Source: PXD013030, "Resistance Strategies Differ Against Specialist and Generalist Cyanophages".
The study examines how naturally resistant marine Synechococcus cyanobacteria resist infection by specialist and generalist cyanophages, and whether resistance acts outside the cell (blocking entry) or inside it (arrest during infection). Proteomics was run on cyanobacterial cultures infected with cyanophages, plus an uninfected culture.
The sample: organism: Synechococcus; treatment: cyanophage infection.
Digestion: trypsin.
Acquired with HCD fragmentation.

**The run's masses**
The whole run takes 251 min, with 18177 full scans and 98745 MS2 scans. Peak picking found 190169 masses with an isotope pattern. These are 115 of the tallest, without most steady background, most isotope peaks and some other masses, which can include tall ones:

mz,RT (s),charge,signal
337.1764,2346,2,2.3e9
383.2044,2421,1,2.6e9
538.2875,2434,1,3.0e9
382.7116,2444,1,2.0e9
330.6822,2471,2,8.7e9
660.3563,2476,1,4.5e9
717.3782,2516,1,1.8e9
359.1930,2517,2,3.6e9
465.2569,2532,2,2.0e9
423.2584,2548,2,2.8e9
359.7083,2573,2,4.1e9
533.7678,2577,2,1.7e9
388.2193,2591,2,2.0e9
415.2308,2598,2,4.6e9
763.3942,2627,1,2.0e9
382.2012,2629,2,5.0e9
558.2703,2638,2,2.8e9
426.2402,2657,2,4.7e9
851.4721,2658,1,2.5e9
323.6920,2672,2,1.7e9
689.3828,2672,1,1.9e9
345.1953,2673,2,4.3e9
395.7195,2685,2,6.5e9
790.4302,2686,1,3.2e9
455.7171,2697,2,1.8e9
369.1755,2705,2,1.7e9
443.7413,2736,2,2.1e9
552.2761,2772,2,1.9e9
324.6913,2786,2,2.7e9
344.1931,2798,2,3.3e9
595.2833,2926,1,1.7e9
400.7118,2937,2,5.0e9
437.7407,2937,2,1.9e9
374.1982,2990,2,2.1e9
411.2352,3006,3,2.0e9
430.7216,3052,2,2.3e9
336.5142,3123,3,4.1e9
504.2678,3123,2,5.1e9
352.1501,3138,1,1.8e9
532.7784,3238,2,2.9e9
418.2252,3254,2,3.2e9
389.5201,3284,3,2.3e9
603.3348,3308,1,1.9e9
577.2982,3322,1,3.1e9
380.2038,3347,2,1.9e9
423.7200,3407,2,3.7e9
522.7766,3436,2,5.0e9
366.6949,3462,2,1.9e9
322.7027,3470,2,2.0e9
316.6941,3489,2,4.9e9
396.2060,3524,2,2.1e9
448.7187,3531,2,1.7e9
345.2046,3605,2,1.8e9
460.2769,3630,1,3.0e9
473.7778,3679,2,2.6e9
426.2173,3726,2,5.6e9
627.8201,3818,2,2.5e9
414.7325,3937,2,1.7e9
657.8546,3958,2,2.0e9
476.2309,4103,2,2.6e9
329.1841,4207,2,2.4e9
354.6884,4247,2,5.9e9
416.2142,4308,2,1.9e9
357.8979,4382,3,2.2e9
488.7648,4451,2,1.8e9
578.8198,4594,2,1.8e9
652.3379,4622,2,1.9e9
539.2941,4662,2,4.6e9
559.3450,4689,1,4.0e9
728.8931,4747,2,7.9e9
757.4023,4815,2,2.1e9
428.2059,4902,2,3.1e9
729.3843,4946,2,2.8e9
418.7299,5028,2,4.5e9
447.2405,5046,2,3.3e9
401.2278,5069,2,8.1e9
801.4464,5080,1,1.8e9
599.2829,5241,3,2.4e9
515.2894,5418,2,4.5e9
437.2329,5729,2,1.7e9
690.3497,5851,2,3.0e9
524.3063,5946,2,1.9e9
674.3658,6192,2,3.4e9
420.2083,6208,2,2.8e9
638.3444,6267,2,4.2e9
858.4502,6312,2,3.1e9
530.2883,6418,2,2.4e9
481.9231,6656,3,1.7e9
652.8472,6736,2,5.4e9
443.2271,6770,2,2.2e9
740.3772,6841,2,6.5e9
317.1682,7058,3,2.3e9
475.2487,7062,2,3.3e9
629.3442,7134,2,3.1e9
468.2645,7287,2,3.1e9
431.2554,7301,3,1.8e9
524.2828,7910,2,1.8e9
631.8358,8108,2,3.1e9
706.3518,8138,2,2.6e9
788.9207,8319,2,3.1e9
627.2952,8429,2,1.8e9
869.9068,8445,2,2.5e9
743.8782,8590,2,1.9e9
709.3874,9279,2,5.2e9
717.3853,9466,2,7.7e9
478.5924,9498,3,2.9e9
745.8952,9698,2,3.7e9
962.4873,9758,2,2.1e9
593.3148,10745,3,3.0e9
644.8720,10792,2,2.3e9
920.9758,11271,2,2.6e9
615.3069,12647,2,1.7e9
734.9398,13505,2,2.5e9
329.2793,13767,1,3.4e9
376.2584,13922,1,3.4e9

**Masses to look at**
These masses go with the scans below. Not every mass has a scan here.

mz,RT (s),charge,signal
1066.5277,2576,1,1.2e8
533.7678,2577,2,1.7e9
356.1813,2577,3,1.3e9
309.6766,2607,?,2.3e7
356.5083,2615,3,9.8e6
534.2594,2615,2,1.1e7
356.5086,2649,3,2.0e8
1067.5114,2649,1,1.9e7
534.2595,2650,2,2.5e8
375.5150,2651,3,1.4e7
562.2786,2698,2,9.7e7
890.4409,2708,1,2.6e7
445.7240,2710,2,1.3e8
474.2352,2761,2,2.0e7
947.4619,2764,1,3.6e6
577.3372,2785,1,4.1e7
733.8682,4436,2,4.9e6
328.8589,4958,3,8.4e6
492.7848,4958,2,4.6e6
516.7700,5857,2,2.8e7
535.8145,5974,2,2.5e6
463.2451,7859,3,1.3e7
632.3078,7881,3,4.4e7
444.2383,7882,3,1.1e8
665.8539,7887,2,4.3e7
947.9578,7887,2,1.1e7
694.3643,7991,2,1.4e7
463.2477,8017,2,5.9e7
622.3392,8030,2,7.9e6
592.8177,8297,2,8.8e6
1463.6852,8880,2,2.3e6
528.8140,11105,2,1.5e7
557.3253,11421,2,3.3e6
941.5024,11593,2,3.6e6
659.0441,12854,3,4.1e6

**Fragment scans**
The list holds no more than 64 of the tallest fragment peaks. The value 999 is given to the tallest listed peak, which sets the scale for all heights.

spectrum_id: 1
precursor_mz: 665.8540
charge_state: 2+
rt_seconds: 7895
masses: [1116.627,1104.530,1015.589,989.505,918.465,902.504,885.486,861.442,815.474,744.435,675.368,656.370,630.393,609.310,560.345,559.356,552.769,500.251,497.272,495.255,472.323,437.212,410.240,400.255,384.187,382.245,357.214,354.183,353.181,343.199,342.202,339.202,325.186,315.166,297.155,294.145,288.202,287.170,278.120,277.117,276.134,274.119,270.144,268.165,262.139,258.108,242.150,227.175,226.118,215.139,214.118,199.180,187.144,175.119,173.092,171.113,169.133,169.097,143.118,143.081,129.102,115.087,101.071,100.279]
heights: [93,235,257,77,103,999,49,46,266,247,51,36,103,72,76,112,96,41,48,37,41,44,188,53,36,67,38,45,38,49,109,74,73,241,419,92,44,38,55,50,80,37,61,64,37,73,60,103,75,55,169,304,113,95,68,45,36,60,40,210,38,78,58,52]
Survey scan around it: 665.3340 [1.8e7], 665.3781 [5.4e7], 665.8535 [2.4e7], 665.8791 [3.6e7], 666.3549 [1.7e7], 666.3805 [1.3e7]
Assignment: LLDAGWDGLKDK (confidence 99%)
Assigned peaks: {"a2": 199.180, "y10": 1104.530, "b3": 342.202, "b2": 227.175, "y8": 918.465, "y10^2": 552.769, "y9": 989.505, "y5": 560.345, "y11^2": 609.310, "y6": 675.368, "y7": 861.442, "y1-H2O": 129.102, "y2": 262.139, "y9^2": 495.255}
Probable co-eluting peptide: AAATISANASAIIR (2+), giving b2 143.081, y1 175.119, b3 214.118, y2 288.202, b4 315.166, y4 472.323, y5 559.356, y6 630.393, y7 744.435, y8 815.474, y9 902.504, y10 1015.589

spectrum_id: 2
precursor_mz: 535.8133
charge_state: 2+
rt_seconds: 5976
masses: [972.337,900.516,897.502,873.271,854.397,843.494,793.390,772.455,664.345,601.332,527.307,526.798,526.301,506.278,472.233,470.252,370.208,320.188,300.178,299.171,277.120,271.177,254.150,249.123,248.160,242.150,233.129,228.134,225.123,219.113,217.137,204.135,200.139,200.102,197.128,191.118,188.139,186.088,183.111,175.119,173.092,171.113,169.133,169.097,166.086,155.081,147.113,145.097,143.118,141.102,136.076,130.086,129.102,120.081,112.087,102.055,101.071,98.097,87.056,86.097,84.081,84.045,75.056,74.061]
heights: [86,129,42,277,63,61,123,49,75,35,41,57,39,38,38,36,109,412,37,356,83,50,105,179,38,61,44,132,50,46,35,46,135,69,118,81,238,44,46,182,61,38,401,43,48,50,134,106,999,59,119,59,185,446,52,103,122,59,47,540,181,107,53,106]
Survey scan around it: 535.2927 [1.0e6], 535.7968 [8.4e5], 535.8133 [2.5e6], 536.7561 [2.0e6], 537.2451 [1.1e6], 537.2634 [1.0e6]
Assignment: [+57.0215]-IGAGVQLVEK (confidence 40%) or none of these (confidence 60%)
Assigned peaks: {"a1": 143.118, "imm L/I": 86.097, "b3": 299.171, "y1-H2O": 129.102, "imm K-NH3": 84.081, "a2": 200.139, "y1": 147.113, "b2": 228.134, "y9": 900.516, "imm Q": 101.071, "imm E-H2O": 84.045, "imm E": 102.055, "y8": 843.494, "y1-NH3": 130.086, "a3": 271.177, "y7": 772.455, "int(GAG)": 186.088, "b1": 171.113}

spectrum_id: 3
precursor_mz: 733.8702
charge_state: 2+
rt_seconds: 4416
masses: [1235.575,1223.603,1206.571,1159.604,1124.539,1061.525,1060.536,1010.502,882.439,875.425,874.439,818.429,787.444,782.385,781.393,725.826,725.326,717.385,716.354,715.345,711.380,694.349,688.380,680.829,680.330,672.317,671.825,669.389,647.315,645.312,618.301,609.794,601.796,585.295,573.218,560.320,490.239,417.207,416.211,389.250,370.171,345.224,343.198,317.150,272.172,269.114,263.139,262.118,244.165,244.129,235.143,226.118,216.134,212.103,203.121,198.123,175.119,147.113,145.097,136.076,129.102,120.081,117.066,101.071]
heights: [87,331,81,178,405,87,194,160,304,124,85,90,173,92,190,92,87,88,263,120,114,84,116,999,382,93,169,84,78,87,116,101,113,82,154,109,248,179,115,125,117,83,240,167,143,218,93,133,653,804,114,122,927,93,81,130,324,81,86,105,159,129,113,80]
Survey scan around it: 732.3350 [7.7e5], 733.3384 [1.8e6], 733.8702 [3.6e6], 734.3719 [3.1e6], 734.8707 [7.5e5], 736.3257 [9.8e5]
Assignment: [+57.0215]-SVVNQTSM[+15.9949]SATIR (confidence 70%) or none of these (confidence 30%)
Assigned peaks: {"a2": 216.134, "b2": 244.129, "y10": 1124.539, "y11": 1223.603, "y1": 175.119, "y8": 882.439, "b3": 343.198, "y10-CH4SO": 1060.536, "y7": 781.393, "y11-CH4SO": 1159.604, "y9": 1010.502, "y3": 389.250, "b2-H2O": 226.118, "a1": 117.066, "y7-CH4SO": 717.385, "y6": 694.349, "b5": 585.295, "y11-NH3": 1206.571, "imm Q": 101.071}

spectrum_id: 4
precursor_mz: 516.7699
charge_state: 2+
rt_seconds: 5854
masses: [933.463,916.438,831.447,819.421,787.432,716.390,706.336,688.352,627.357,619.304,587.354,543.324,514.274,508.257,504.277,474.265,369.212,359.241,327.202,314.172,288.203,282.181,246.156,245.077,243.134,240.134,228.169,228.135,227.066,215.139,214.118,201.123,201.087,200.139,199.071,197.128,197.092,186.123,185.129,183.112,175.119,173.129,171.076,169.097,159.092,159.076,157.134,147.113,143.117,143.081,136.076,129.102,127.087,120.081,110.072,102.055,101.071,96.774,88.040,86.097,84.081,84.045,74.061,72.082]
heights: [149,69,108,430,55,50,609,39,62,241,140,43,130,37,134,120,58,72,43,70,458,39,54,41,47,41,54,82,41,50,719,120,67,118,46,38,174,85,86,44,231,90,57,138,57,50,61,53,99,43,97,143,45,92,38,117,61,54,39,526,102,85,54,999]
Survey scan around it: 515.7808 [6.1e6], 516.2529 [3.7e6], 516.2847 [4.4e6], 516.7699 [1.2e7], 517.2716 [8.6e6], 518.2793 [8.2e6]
Assignment: VNLSDTDLR (confidence 99%)
Assigned peaks: {"imm V": 72.082, "b2": 214.118, "y6": 706.336, "imm L/I": 86.097, "y2": 288.203, "y7": 819.421, "y5": 619.304, "y1": 175.119, "b2-NH3": 197.092, "y8": 933.463, "y4": 504.277, "int(LS)": 201.123, "int(NL-CO)": 200.139, "int(LS-CO)": 173.129, "a2": 186.123, "int(NL)": 228.135, "y8-NH3": 916.438, "imm T": 74.061, "int(LS-H2O)": 183.112, "b3": 327.202, "imm D": 88.040, "p-NH3^2": 508.257}

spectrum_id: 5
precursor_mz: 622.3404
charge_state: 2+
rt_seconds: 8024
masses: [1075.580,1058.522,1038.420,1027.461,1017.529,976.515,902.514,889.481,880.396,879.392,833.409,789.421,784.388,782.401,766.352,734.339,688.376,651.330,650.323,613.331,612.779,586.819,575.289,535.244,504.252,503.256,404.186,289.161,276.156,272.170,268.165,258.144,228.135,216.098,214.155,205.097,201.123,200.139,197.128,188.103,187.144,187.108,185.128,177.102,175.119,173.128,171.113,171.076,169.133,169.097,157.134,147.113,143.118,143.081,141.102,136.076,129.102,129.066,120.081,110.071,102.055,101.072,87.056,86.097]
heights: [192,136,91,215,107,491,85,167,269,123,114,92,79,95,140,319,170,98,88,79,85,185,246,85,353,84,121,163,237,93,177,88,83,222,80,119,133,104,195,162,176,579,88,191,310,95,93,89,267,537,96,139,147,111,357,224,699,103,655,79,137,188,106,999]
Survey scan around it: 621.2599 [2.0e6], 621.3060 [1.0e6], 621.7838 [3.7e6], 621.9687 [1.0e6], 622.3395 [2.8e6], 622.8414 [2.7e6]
Assignment: APVSGAAMGLIKE (confidence 80%) or none of these (confidence 20%)
Assigned peaks: {"imm L/I": 86.097, "b2": 169.097, "y10": 976.515, "a2": 141.102, "y2": 276.156, "int(SGA)": 216.098, "y11": 1075.580, "y12^2": 586.819, "b3": 268.165, "y9": 889.481, "imm E": 102.055, "y2-H2O": 258.144, "p-H2O^2": 613.331}

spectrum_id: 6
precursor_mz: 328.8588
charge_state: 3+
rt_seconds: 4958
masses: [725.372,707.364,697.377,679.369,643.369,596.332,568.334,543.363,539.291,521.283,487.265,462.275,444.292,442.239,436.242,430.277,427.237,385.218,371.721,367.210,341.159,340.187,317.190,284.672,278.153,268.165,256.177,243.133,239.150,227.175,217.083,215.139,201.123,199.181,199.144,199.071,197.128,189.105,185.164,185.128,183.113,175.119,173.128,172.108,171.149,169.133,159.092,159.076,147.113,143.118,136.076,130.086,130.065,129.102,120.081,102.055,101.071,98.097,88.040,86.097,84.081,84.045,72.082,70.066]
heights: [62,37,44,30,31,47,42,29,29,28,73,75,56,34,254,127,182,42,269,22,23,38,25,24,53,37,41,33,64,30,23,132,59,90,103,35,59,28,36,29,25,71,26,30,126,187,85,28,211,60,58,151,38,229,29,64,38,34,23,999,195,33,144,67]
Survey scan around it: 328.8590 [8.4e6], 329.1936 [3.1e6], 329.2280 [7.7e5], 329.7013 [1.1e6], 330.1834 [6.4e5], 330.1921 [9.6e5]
Assignment: LEVRPGWK (confidence 99%)
Assigned peaks: {"imm L/I": 86.097, "y6^2": 371.721, "y7^2": 436.242, "y1-H2O": 129.102, "y1": 147.113, "imm K-NH3": 84.081, "y7-H2O^2": 427.237, "y1-NH3": 130.086, "imm V": 72.082, "a2": 215.139, "imm W": 159.092, "y4": 487.265, "imm P": 70.066, "imm E": 102.055, "int(EVR)": 385.218, "int(VR)": 256.177, "b2": 243.133, "imm E-H2O": 84.045, "y5": 643.369, "int(PGW)": 341.159, "int(EVR-H2O)": 367.210}

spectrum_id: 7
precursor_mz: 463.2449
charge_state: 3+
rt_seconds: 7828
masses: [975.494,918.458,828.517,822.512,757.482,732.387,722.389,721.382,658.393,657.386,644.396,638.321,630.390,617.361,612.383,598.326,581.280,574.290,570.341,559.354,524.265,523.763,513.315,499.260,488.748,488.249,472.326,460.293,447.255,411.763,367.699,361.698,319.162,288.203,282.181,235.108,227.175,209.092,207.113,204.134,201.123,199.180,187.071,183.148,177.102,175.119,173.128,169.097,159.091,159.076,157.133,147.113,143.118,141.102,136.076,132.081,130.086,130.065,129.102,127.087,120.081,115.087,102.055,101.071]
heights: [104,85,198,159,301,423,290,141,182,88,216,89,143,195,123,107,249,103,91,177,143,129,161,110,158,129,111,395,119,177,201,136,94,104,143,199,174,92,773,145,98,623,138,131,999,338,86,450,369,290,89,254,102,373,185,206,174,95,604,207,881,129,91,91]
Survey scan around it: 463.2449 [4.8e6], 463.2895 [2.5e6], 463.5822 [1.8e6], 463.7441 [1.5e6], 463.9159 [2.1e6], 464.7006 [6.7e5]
Against scan 1, this peptide measures about 57.02 Da heavier. The peaks in common include that scan's b2. Shifted by that mass: that scan's y2 to 319.162, y5 to 617.361, y6 to 732.387, y7 to 918.458, y8 to 975.494.
Assignment: LLDAGWDGLKD[+57.0215]K (confidence 70%) or none of these (confidence 30%)
Assigned peaks: {"a2": 199.180, "y1-H2O": 129.102, "y6": 732.387, "imm W": 159.091, "y1": 147.113, "y10^2": 581.280, "y5": 617.361, "y1-NH3": 130.086, "b2": 227.175, "y8^2 13C": 488.748, "y9^2 13C": 524.265, "y9^2": 523.763, "y8^2": 488.249, "y3": 447.255, "y8": 975.494, "y2": 319.162, "b6-H2O": 638.321, "y7": 918.458}

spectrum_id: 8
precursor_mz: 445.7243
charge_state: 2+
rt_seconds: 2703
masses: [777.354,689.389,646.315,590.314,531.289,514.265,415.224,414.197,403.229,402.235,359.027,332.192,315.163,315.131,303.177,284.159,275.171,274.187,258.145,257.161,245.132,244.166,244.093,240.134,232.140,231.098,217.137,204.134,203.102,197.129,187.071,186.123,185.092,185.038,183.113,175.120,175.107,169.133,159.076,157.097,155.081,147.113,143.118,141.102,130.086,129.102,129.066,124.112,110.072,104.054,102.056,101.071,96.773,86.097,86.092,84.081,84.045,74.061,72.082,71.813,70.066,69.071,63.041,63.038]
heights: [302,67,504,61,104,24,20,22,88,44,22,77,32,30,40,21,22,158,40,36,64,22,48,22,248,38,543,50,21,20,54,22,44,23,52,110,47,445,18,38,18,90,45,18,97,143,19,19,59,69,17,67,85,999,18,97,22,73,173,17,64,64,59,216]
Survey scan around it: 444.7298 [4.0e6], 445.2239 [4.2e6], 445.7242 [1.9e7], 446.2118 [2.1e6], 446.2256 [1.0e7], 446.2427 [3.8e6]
Assignment: IMDQAGQK (confidence 99%)
Assigned peaks: {"imm L/I": 86.097, "a2": 217.137, "y6": 646.315, "y7": 777.354, "y1-H2O": 129.102, "y5": 531.289, "imm K-NH3": 84.081, "y1-NH3": 130.086, "y1": 147.113, "y4": 403.229, "y3": 332.192, "imm M": 104.054, "imm Q": 101.071, "b2": 245.132, "int(DQ)": 244.093, "y2-NH3": 258.145, "y2-H2O": 257.161, "y3-NH3": 315.163, "int(DQA)": 315.131, "y5-NH3": 514.265, "y2": 275.171, "imm Q-NH3": 84.045, "int(AG)": 129.066}

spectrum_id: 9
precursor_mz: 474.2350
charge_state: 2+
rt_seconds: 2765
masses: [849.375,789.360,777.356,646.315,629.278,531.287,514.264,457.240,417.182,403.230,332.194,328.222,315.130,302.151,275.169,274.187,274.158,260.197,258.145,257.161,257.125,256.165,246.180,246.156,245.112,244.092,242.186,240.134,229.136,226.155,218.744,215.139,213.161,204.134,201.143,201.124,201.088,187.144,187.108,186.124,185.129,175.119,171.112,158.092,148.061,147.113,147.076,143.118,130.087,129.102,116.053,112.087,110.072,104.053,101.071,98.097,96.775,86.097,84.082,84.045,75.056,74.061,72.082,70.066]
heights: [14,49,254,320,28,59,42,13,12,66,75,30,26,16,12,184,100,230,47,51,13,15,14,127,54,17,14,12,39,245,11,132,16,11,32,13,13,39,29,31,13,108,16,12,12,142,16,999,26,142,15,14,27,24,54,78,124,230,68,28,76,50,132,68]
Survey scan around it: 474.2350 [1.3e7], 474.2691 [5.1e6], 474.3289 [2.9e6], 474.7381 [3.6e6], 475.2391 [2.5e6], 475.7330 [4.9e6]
Against scan 8, this peptide measures about 57.02 Da heavier. The peaks in common include that scan's y1, y2, y3, y4, y5, y6 and y7. Moved by the same mass: that scan's b2 to 302.151.
Assignment: [+57.0215]-IMDQAGQK (confidence 85%) or none of these (confidence 15%)
Assigned peaks: {"a1": 143.118, "y6": 646.315, "y7": 777.356, "imm L/I": 86.097, "y1": 147.113, "y1-H2O": 129.102, "a2": 274.158, "y3": 332.194, "imm K-NH3": 84.082, "y4": 403.230, "y5": 531.287, "imm Q": 101.071, "y2-H2O": 257.161, "y2-NH3": 258.145, "y5-NH3": 514.264, "imm Q-NH3": 84.045, "int(DQA)": 315.130, "y1-NH3": 130.087, "imm M": 104.053, "int(DQ)": 244.092, "b2": 302.151, "b1": 171.112, "int(QAG)": 257.125, "b3": 417.182, "y2": 275.169}

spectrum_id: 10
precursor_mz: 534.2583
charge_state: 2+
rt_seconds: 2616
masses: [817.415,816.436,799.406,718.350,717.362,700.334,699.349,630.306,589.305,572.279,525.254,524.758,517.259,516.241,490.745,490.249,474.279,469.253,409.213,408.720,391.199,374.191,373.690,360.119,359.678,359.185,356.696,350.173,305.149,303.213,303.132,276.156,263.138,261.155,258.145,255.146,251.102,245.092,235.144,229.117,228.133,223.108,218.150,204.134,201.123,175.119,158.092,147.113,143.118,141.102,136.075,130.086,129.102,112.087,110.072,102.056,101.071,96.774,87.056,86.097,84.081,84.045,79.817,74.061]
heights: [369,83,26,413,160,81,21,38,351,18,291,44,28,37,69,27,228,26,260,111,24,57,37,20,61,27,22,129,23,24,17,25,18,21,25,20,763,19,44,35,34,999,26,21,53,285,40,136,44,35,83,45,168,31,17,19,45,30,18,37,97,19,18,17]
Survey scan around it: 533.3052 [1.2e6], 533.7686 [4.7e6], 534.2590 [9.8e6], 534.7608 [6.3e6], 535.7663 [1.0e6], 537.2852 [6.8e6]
Assignment: SYVQ[+0.9840]DGNKR (confidence 99%)
Assigned peaks: {"a2": 223.108, "b2": 251.102, "y6": 718.350, "y7": 817.415, "y5": 589.305, "p-H2O^2": 525.254, "y1": 175.119, "y7^2": 409.213, "y4": 474.279, "b3": 350.173, "imm K-NH3": 84.081, "imm Y": 136.075, "y6-H2O": 700.334, "y8^2": 490.745, "y6^2": 359.678, "int(VQ[+0.9840]-CO)": 201.123, "int(YV-CO)": 235.144, "y1-NH3": 158.092, "int(VQ[+0.9840])": 229.117, "imm R-NH3": 112.087, "y7-H2O": 799.406, "y2": 303.213, "imm N": 87.056, "int(YV)": 263.138, "y5-NH3": 572.279}

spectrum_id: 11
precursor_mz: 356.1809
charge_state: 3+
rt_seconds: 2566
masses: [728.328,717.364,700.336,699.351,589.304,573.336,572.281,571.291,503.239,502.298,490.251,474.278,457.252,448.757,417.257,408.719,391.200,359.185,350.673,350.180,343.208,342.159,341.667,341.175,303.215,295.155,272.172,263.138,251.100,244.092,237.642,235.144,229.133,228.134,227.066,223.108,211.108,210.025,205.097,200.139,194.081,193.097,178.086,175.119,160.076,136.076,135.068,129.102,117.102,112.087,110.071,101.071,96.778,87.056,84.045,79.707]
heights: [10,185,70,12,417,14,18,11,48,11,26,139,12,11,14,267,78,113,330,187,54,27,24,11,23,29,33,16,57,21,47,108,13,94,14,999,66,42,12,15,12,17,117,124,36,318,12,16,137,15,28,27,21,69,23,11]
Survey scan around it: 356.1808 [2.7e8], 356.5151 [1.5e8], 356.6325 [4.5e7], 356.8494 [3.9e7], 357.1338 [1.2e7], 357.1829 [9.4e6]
Relative to scan 10, this peptide measures about 0.98 Da lighter. The peaks in common include that scan's b2, y1, y2, y4 and y5. Shifted by that mass, divided by the ion's charge: scan 10's y6 to 717.364, y6^2 to 359.185, y7^2 to 408.719, y8^2 to 490.251.
Assignment: SYVQDGNKR (confidence 99%)
Assigned peaks: {"a2": 223.108, "y5": 589.304, "y6-NH3^2": 350.673, "imm Y": 136.076, "y7^2": 408.719, "p-H2O^3": 350.180, "y6": 717.364, "y4": 474.278, "y1": 175.119, "y6^2": 359.185, "int(YV-CO)": 235.144, "int(VQ)": 228.134, "int(YVQ)": 391.200, "y6-NH3": 700.336, "imm N": 87.056, "b2": 251.100, "y4^2": 237.642, "y5^2": 295.155, "imm Q": 101.071, "y8^2": 490.251, "imm Q-NH3": 84.045, "y2": 303.215, "int(QD)": 244.092, "y5-NH3": 572.281, "int(YV)": 263.138, "int(VQ-CO)": 200.139, "imm R-NH3": 112.087, "y3": 417.257, "y4-NH3^2": 229.133, "y4-NH3": 457.252, "y6-H2O": 699.351, "y5-H2O": 571.291}

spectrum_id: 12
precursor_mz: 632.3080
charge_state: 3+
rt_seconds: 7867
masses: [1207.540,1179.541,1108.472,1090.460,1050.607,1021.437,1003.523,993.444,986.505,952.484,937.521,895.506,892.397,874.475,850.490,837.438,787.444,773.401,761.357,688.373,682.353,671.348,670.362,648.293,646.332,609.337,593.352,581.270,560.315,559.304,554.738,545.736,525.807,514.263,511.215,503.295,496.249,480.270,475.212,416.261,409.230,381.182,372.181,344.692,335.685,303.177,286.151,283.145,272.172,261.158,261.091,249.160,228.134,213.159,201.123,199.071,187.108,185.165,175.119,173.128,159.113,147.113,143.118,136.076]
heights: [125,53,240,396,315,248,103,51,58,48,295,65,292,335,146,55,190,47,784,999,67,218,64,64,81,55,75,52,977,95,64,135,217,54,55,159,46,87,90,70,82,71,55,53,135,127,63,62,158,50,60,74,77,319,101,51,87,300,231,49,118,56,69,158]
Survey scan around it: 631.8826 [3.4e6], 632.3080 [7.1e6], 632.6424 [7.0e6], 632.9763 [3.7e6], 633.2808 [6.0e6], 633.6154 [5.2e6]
Assignment: RFPSASDMESVQGSIQR (confidence 99%)
Assigned peaks: {"y6": 688.373, "y5": 560.315, "b7": 761.357, "b10-H2O": 1090.460, "y8": 874.475, "b8": 892.397, "b9": 1021.437, "b10": 1108.472, "y1": 175.119, "y6-NH3": 671.348, "y7": 787.444, "y4": 503.295, "y6-H2O^2": 335.685, "b10-H2O^2": 545.736, "y2": 303.177, "b11": 1207.540, "int(SV-CO)": 159.113, "y9": 1003.523, "int(SI)": 201.123, "b5": 559.304, "int(SV)": 187.108, "b6": 646.332, "int(VQ)": 228.134, "b7^2": 381.182, "y3": 416.261, "b10^2": 554.738, "y6-H2O": 670.362, "y2-NH3": 286.151, "int(ME)": 261.091, "b7-H2O^2": 372.181, "a11": 1179.541, "y6^2": 344.692, "a9": 993.444, "int(SI-CO)": 173.128}

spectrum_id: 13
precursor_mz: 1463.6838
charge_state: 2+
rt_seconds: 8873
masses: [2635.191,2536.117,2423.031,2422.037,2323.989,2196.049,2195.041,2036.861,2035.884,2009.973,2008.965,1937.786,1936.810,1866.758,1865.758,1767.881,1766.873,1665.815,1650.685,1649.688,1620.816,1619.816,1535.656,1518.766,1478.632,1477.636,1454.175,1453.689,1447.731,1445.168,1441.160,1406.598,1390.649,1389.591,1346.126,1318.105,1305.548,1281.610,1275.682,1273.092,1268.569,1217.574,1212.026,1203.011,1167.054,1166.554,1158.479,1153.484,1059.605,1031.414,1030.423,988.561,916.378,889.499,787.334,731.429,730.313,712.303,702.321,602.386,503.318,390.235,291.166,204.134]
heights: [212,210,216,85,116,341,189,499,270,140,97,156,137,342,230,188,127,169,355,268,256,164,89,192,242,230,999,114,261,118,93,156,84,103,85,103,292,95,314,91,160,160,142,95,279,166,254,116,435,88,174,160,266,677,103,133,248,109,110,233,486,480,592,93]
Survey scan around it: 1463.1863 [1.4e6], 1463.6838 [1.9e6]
Assignment: SFEQTHGENQFTAGDTDAVGTEVLVSGK as its M+2 isotope (confidence 99%)
Assigned peaks: {"p-NH3^2": 1454.175, "y9": 889.499, "y3": 291.166, "y5": 503.318, "y4": 390.235, "y11": 1059.605, "b15 13C": 1650.685, "b17 13C": 1866.758, "y22 13C": 2196.049, "y13": 1275.682, "b11": 1305.548, "y23^2 13C": 1167.054, "b15": 1649.688, "b8": 916.378, "y15": 1447.731, "y17 13C": 1620.816, "b10": 1158.479, "b6": 730.313, "b13 13C": 1478.632, "y6": 602.386, "b13": 1477.636, "b17": 1865.758, "b23 13C": 2423.031, "y16": 1518.766, "y22": 2195.041, "y18 13C": 1767.881, "b9": 1030.423, "y23^2": 1166.554, "y17": 1619.816, "y10": 988.561, "b12": 1406.598, "y20 13C": 2009.973, "b18": 1936.810, "y7": 731.429, "y18": 1766.873, "b22-NH3^2": 1153.484, "p-H2O^2": 1453.689, "a6": 702.321, "b6-H2O": 712.303, "b7": 787.334, "y20": 2008.965, "b23-NH3^2": 1203.011, "y2": 204.134, "b23": 2422.037}

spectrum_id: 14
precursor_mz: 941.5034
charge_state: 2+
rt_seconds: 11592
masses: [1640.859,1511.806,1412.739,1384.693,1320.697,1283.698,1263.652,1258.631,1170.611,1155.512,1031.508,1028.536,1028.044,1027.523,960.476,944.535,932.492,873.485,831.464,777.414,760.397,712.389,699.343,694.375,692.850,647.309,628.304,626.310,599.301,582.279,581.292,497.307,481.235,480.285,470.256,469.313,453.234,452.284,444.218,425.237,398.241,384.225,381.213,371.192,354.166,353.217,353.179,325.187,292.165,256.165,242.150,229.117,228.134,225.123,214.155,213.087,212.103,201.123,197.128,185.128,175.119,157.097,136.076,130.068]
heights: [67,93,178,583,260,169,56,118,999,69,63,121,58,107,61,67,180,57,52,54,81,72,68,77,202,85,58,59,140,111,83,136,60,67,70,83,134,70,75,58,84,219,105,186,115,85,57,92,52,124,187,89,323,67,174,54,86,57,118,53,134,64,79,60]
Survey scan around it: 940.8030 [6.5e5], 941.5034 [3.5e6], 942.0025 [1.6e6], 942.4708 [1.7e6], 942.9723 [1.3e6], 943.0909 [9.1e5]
Assignment: QLEVELPEALIQQESR (confidence 99%)
Assigned peaks: {"y10": 1170.611, "b2": 242.150, "b3": 371.192, "p-H2O^2": 932.492, "y12": 1412.739, "a2": 214.155, "y11": 1283.698, "b5": 599.301, "y1": 175.119, "b4-NH3": 453.234, "b3-NH3": 354.166, "b5-NH3": 582.279, "y13": 1511.806, "int(EV)": 229.117, "y5": 647.309, "b5-H2O": 581.292, "y6": 760.397, "b6-H2O": 694.375, "b6": 712.389, "b4": 470.256, "b2-NH3": 225.123, "y14": 1640.859, "b3-H2O": 353.179, "y7": 873.485, "int(EV-CO)": 201.123, "int(AL)": 185.128}

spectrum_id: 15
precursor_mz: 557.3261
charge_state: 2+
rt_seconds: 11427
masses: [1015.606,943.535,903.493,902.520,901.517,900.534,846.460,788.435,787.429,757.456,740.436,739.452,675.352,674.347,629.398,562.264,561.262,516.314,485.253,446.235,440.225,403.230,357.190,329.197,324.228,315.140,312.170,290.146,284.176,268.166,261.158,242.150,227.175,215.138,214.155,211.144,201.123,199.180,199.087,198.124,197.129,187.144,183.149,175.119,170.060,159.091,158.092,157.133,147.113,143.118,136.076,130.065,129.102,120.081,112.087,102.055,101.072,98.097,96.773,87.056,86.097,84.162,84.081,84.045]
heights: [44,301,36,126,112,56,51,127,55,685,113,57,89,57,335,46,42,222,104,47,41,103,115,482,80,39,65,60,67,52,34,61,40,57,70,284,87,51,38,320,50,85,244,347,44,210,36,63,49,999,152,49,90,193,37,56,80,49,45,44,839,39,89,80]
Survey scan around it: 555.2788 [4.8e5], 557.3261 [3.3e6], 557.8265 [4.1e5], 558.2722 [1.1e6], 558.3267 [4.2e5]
Assignment: [+57.0215]-LWQILLDR (confidence 85%) or none of these (confidence 15%)
Assigned peaks: {"a1": 143.118, "imm L/I": 86.097, "y6": 757.456, "a2": 329.197, "y1": 175.119, "y5": 629.398, "y7": 943.535, "y4": 516.314, "imm W": 159.091, "b2": 357.190, "y6-NH3": 740.436, "b3": 485.253, "y3": 403.230, "imm Q-NH3": 84.045, "imm Q": 101.072, "int(QI-CO)": 214.155, "int(QI)": 242.150, "y2": 290.146, "y6-H2O": 739.452, "int(IL-CO)": 199.180, "int(IL)": 227.175, "imm R-NH3": 112.087, "y1-NH3": 158.092}

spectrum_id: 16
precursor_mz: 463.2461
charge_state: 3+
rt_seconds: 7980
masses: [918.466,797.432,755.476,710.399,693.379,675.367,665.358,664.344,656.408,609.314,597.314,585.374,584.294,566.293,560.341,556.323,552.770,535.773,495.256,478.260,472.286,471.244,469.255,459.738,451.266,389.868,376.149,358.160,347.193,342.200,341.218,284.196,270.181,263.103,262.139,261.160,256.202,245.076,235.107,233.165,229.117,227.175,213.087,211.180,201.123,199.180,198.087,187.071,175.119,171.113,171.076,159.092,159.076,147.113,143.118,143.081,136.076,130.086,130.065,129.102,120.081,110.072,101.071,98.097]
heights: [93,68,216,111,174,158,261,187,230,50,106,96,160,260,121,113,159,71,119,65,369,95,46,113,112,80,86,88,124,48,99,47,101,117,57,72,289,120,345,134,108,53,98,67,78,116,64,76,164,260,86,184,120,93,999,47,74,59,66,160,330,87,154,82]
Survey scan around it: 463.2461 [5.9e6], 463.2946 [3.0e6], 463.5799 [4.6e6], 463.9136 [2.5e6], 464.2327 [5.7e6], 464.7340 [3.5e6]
Relative to scan 1, this peptide measures about 57.02 Da heavier. Shared peaks include scan 1's y2, y5, y6, y8, y9^2, y10^2 and y11^2. Moved by the same mass: scan 1's b2 to 284.196.
Assignment: [+57.0215]-LLDAGWDGLKDK (confidence 85%) or none of these (confidence 15%)
Assigned peaks: {"a1": 143.118, "a2": 256.202, "b1": 171.113, "imm W": 159.092, "y1-H2O": 129.102, "y10^2": 552.770, "y6": 675.367, "y5": 560.341, "y9^2": 495.256, "y8^2": 459.738, "y8": 918.466, "y1": 147.113, "y1-NH3": 130.086, "y2": 262.139, "y11^2": 609.314, "b2": 284.196}

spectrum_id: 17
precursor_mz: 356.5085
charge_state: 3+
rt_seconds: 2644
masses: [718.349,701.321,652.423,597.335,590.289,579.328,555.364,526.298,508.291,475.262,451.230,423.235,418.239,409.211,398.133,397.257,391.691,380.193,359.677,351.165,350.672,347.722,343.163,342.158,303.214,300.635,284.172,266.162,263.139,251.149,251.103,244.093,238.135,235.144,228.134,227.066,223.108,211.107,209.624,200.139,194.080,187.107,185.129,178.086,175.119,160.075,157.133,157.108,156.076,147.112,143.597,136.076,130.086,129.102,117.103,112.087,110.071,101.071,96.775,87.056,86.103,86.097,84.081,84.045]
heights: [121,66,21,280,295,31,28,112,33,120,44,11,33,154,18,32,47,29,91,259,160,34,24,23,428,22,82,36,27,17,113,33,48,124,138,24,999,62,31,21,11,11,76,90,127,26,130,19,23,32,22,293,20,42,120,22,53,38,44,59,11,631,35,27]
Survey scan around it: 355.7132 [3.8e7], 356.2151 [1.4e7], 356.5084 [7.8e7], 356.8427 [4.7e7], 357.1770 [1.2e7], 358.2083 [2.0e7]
The same neutral mass as scan 10, at another charge and at about the same time. A modification may sit on another residue here, which would move the fragments between the two sites. Recurring here: scan 10's b2, y1, y2, y6, y6^2 and y7^2.
Assignment: SYVQDGN[+0.9840]KR (confidence 99%)
Assigned peaks: {"a2": 223.108, "y2": 303.214, "y5": 590.289, "imm Y": 136.076, "y6-NH3^2": 351.165, "y6-H2O^2": 350.672, "y7^2": 409.211, "int(VQ)": 228.134, "y1": 175.119, "int(YV-CO)": 235.144, "y6": 718.349, "y4": 475.262, "b2": 251.103, "y6^2": 359.677, "y6-NH3": 701.321, "y4^2": 238.135, "imm Q": 101.071, "imm K-NH3": 84.081, "y3": 418.239, "int(QD)": 244.093, "y3^2": 209.624, "imm Q-NH3": 84.045, "int(YV)": 263.139, "int(VQD)": 343.163, "imm R-NH3": 112.087, "y2-NH3^2": 143.597, "int(VQ-CO)": 200.139, "y1-H2O": 157.108}

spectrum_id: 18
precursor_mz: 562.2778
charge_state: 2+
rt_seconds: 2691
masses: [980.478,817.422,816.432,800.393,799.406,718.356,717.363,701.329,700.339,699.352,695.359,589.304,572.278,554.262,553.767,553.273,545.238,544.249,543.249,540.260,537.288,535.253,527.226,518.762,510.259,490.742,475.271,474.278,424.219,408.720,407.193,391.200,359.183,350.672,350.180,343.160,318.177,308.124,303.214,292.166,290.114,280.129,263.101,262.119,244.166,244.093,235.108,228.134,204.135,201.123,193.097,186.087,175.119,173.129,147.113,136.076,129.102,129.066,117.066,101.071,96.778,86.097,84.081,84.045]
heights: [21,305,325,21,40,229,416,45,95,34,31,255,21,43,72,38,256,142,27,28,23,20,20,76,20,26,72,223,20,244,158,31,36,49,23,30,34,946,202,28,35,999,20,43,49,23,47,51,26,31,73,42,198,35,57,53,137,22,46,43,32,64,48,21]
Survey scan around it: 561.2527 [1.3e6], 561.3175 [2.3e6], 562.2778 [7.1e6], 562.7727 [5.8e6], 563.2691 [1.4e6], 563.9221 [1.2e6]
Compared with scan 11, the neutral mass is about 57.02 Da heavier. Recurring here: scan 11's y1, y2, y4, y5, y6, y6^2 and y7^2. Moved by the same mass: scan 11's b2 to 308.124.
Assignment: [+57.0215]-SYVQDGNKR (confidence 50%) or none of these (confidence 50%)
Assigned peaks: {"a2": 280.129, "b2": 308.124, "y6": 717.363, "y7": 816.432, "y5": 589.304, "y7^2": 408.720, "y4": 474.278, "y2": 303.214, "y1": 175.119, "b3": 407.193, "y6-NH3": 700.339, "p-NH3^2": 553.767, "imm Y": 136.076, "int(VQ)": 228.134, "y6-NH3^2": 350.672, "imm K-NH3": 84.081, "a1": 117.066, "imm Q": 101.071, "y7-NH3": 799.406, "p-H2O^2": 553.273, "y6^2": 359.183, "b2-H2O": 290.114, "y6-H2O": 699.352, "int(YVQ)": 391.200, "int(VQD)": 343.160, "int(QD)": 244.093, "y6-H2O^2": 350.180, "y5-NH3": 572.278, "imm Q-NH3": 84.045, "b4": 535.253}

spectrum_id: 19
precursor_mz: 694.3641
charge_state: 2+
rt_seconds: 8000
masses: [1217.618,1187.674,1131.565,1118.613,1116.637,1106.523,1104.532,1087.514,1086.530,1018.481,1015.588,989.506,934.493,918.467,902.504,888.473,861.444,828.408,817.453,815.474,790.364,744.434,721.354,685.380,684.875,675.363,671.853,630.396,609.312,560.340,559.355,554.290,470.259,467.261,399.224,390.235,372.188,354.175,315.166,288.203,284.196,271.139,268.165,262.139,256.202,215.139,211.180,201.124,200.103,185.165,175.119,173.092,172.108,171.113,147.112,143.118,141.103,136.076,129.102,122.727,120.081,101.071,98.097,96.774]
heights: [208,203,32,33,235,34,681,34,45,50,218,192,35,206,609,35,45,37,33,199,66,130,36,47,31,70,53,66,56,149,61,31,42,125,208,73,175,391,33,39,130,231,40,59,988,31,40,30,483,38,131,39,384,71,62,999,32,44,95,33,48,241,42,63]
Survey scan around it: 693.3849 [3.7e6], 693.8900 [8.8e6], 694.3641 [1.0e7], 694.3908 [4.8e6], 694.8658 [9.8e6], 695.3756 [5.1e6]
Same neutral mass as scan 16, at another charge and at about the same time. Recurring here: that scan's b1, b2, y1, y2, y5, y6, y8 and y11^2.
Assignment: [+57.0215]-LLDAGWDGLKDK (confidence 70%) or none of these (confidence 30%)
Assigned peaks: {"a1": 143.118, "a2": 256.202, "y10": 1104.532, "b3": 399.224, "y11": 1217.618, "y8": 918.467, "y9": 989.506, "y5": 560.340, "b2": 284.196, "y1-H2O": 129.102, "y3": 390.235, "b1": 171.113, "y6": 675.363, "y1": 147.112, "y2": 262.139, "y11^2": 609.312, "y7": 861.444, "y10-H2O": 1086.530, "b4": 470.259, "y10-NH3": 1087.514}

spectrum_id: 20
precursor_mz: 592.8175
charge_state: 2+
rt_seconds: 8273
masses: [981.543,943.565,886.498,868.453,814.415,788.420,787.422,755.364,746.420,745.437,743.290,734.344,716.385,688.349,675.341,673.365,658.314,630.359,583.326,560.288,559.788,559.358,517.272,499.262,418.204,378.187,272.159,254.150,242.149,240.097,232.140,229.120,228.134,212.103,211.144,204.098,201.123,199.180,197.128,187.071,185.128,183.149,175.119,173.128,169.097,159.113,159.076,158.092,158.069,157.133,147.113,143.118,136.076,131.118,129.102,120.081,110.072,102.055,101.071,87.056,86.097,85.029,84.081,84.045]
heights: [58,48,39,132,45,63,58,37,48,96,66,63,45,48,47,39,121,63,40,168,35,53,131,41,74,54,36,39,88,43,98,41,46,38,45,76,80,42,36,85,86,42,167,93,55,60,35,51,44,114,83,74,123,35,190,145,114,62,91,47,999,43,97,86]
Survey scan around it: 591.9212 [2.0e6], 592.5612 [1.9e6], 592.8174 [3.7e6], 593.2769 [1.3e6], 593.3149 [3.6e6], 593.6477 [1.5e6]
Assignment: SVDHWLTGLR as its M+1 isotope (confidence 65%) or PGGSSRTGRPGR (confidence 10%) or none of these (confidence 25%)
More than one sequence is compatible with the scan.
Assigned peaks for the leading candidate: {"imm L/I": 86.097, "y1": 175.119, "imm H": 110.072, "y6": 745.437, "a2": 159.113, "b2-H2O": 169.097, "y5": 559.358, "y1-NH3": 158.092, "y8^2": 499.262, "int(LTG-H2O)": 254.150, "int(LTG)": 272.159}

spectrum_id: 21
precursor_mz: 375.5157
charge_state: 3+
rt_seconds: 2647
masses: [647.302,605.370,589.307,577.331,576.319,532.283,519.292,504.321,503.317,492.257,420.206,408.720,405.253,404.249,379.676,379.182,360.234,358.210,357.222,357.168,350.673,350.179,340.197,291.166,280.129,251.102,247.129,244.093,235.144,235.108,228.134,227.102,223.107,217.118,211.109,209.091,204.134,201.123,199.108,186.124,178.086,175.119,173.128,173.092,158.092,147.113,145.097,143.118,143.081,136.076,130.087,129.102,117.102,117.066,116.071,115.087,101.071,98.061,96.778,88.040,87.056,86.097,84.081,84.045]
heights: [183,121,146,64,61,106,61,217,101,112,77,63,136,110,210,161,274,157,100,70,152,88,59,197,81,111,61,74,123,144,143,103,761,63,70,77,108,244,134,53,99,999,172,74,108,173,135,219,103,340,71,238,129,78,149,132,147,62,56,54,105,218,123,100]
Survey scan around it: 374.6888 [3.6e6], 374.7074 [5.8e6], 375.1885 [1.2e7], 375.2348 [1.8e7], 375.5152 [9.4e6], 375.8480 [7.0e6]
Against scan 11, this peptide measures about 58.00 Da heavier. Recurring here: scan 11's b2 and y1. Moved by the same mass: that scan's y4 to 532.283, y5 to 647.302.
Assignment: SYVQDGNK[+58.0055]R (confidence 50%) or none of these (confidence 50%)
Assigned peaks: {"y1": 175.119, "a2": 223.107, "imm Y": 136.076, "y6-NH3^2": 379.676, "y5": 647.302, "y6-H2O^2": 379.182, "imm Q": 101.071, "b2": 251.102, "y1-NH3": 158.092, "y4": 532.283, "imm N": 87.056, "imm Q-NH3": 84.045, "imm D": 88.040}

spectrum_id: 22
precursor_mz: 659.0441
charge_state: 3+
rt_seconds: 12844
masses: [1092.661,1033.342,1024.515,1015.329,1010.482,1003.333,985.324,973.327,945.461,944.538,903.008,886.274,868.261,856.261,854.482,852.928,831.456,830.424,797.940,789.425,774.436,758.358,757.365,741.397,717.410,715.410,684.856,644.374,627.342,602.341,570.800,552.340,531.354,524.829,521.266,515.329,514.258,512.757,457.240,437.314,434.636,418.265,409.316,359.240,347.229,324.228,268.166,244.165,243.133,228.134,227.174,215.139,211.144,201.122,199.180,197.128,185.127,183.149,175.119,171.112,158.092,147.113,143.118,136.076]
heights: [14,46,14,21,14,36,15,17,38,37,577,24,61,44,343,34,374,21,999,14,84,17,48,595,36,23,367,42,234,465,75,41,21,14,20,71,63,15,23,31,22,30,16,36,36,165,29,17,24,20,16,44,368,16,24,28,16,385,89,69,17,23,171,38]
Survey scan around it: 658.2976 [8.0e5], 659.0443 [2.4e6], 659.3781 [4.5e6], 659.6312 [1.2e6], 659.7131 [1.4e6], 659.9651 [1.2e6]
Assignment: AVPLLLDLLNRPC[+57.0215]PVER (confidence 99%)
Assigned peaks: {"y13^2": 797.940, "y12^2": 741.397, "y15^2": 903.008, "y15^3": 602.341, "int(PL-CO)": 183.149, "int(PL)": 211.144, "y11^2": 684.856, "y14^2": 854.482, "y10^2": 627.342, "a2": 143.118, "int(PLL)": 324.228, "y1": 175.119, "y9^2": 570.800, "b2": 171.112, "y8^2": 514.258, "y6": 757.365, "int(PLLLD)": 552.340, "int(PLLL)": 437.314, "b3": 268.166, "int(VP)": 197.128, "int(LL-CO)": 199.180, "y7^2": 457.240, "int(LN)": 228.134, "y1-NH3": 158.092, "int(LL)": 227.174, "y8-NH3": 1010.482, "y13-NH3^2": 789.425}

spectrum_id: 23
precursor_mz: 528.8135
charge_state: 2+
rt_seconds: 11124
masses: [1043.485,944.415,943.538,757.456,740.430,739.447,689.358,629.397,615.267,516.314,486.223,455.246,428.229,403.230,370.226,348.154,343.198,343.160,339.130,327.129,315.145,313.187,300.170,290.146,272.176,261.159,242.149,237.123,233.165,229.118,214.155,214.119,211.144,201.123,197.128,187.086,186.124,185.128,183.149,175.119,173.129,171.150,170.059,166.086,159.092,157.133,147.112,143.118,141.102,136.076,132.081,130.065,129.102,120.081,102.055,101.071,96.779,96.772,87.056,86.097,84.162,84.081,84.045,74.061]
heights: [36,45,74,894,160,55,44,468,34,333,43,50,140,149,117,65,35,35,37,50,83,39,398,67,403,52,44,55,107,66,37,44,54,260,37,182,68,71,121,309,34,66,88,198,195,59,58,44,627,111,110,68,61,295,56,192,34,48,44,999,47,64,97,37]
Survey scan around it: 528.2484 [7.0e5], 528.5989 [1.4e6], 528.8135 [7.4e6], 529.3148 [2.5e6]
Relative to scan 15, the neutral mass is about 57.03 Da lighter. Recurring here: that scan's y1, y2, y3, y4, y5, y6 and y7. Moved by the same mass: scan 15's b2 to 300.170, b3 to 428.229.
Assignment: LWQILLDR (confidence 99%)
Assigned peaks: {"imm L/I": 86.097, "y6": 757.456, "y5": 629.397, "a2": 272.176, "b2": 300.170, "y4": 516.314, "y1": 175.119, "int(LD-CO)": 201.123, "imm W": 159.092, "imm Q": 101.071, "y6-NH3": 740.430, "y3": 403.230, "b3": 428.229, "y6-H2O^2": 370.226, "imm Q-NH3": 84.045, "int(WQ)": 315.145, "y7": 943.538, "y2": 290.146, "int(LD)": 229.118, "y6-H2O": 739.447, "int(QI)": 242.149, "int(QI-CO)": 214.155}

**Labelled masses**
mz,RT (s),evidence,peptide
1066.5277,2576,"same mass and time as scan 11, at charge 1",SYVQDGNKR
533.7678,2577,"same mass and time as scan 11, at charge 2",SYVQDGNKR
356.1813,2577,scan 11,SYVQDGNKR
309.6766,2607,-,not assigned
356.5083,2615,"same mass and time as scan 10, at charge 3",SYVQ[+0.9840]DGNKR
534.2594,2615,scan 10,SYVQ[+0.9840]DGNKR
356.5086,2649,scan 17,SYVQDGN[+0.9840]KR
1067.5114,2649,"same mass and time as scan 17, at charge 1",SYVQDGN[+0.9840]KR
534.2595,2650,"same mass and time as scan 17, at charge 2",SYVQDGN[+0.9840]KR
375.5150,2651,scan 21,SYVQDGNK[+58.0055]R (uncertain)
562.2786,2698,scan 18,[+57.0215]-SYVQDGNKR (uncertain)
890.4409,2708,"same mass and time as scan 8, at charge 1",IMDQAGQK
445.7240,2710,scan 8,IMDQAGQK
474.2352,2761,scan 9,[+57.0215]-IMDQAGQK
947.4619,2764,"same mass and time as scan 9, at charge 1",[+57.0215]-IMDQAGQK
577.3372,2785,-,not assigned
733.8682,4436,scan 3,[+57.0215]-SVVNQTSM[+15.9949]SATIR (uncertain)
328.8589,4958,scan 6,LEVRPGWK
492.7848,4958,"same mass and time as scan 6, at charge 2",LEVRPGWK
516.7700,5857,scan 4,VNLSDTDLR
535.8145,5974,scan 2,[+57.0215]-IGAGVQLVEK (only a guess)
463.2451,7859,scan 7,LLDAGWDGLKD[+57.0215]K (uncertain)
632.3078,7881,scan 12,RFPSASDMESVQGSIQR
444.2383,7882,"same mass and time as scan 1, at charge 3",LLDAGWDGLKDK
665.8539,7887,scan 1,LLDAGWDGLKDK
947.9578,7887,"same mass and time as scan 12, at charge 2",RFPSASDMESVQGSIQR
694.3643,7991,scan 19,[+57.0215]-LLDAGWDGLKDK (uncertain)
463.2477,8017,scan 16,[+57.0215]-LLDAGWDGLKDK
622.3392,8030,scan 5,APVSGAAMGLIKE (uncertain)
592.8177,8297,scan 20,SVDHWLTGLR as its M+1 isotope (uncertain)
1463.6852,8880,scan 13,SFEQTHGENQFTAGDTDAVGTEVLVSGK as its M+2 isotope
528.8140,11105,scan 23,LWQILLDR
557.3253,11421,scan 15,[+57.0215]-LWQILLDR
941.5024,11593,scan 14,QLEVELPEALIQQESR
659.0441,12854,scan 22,AVPLLLDLLNRPC[+57.0215]PVER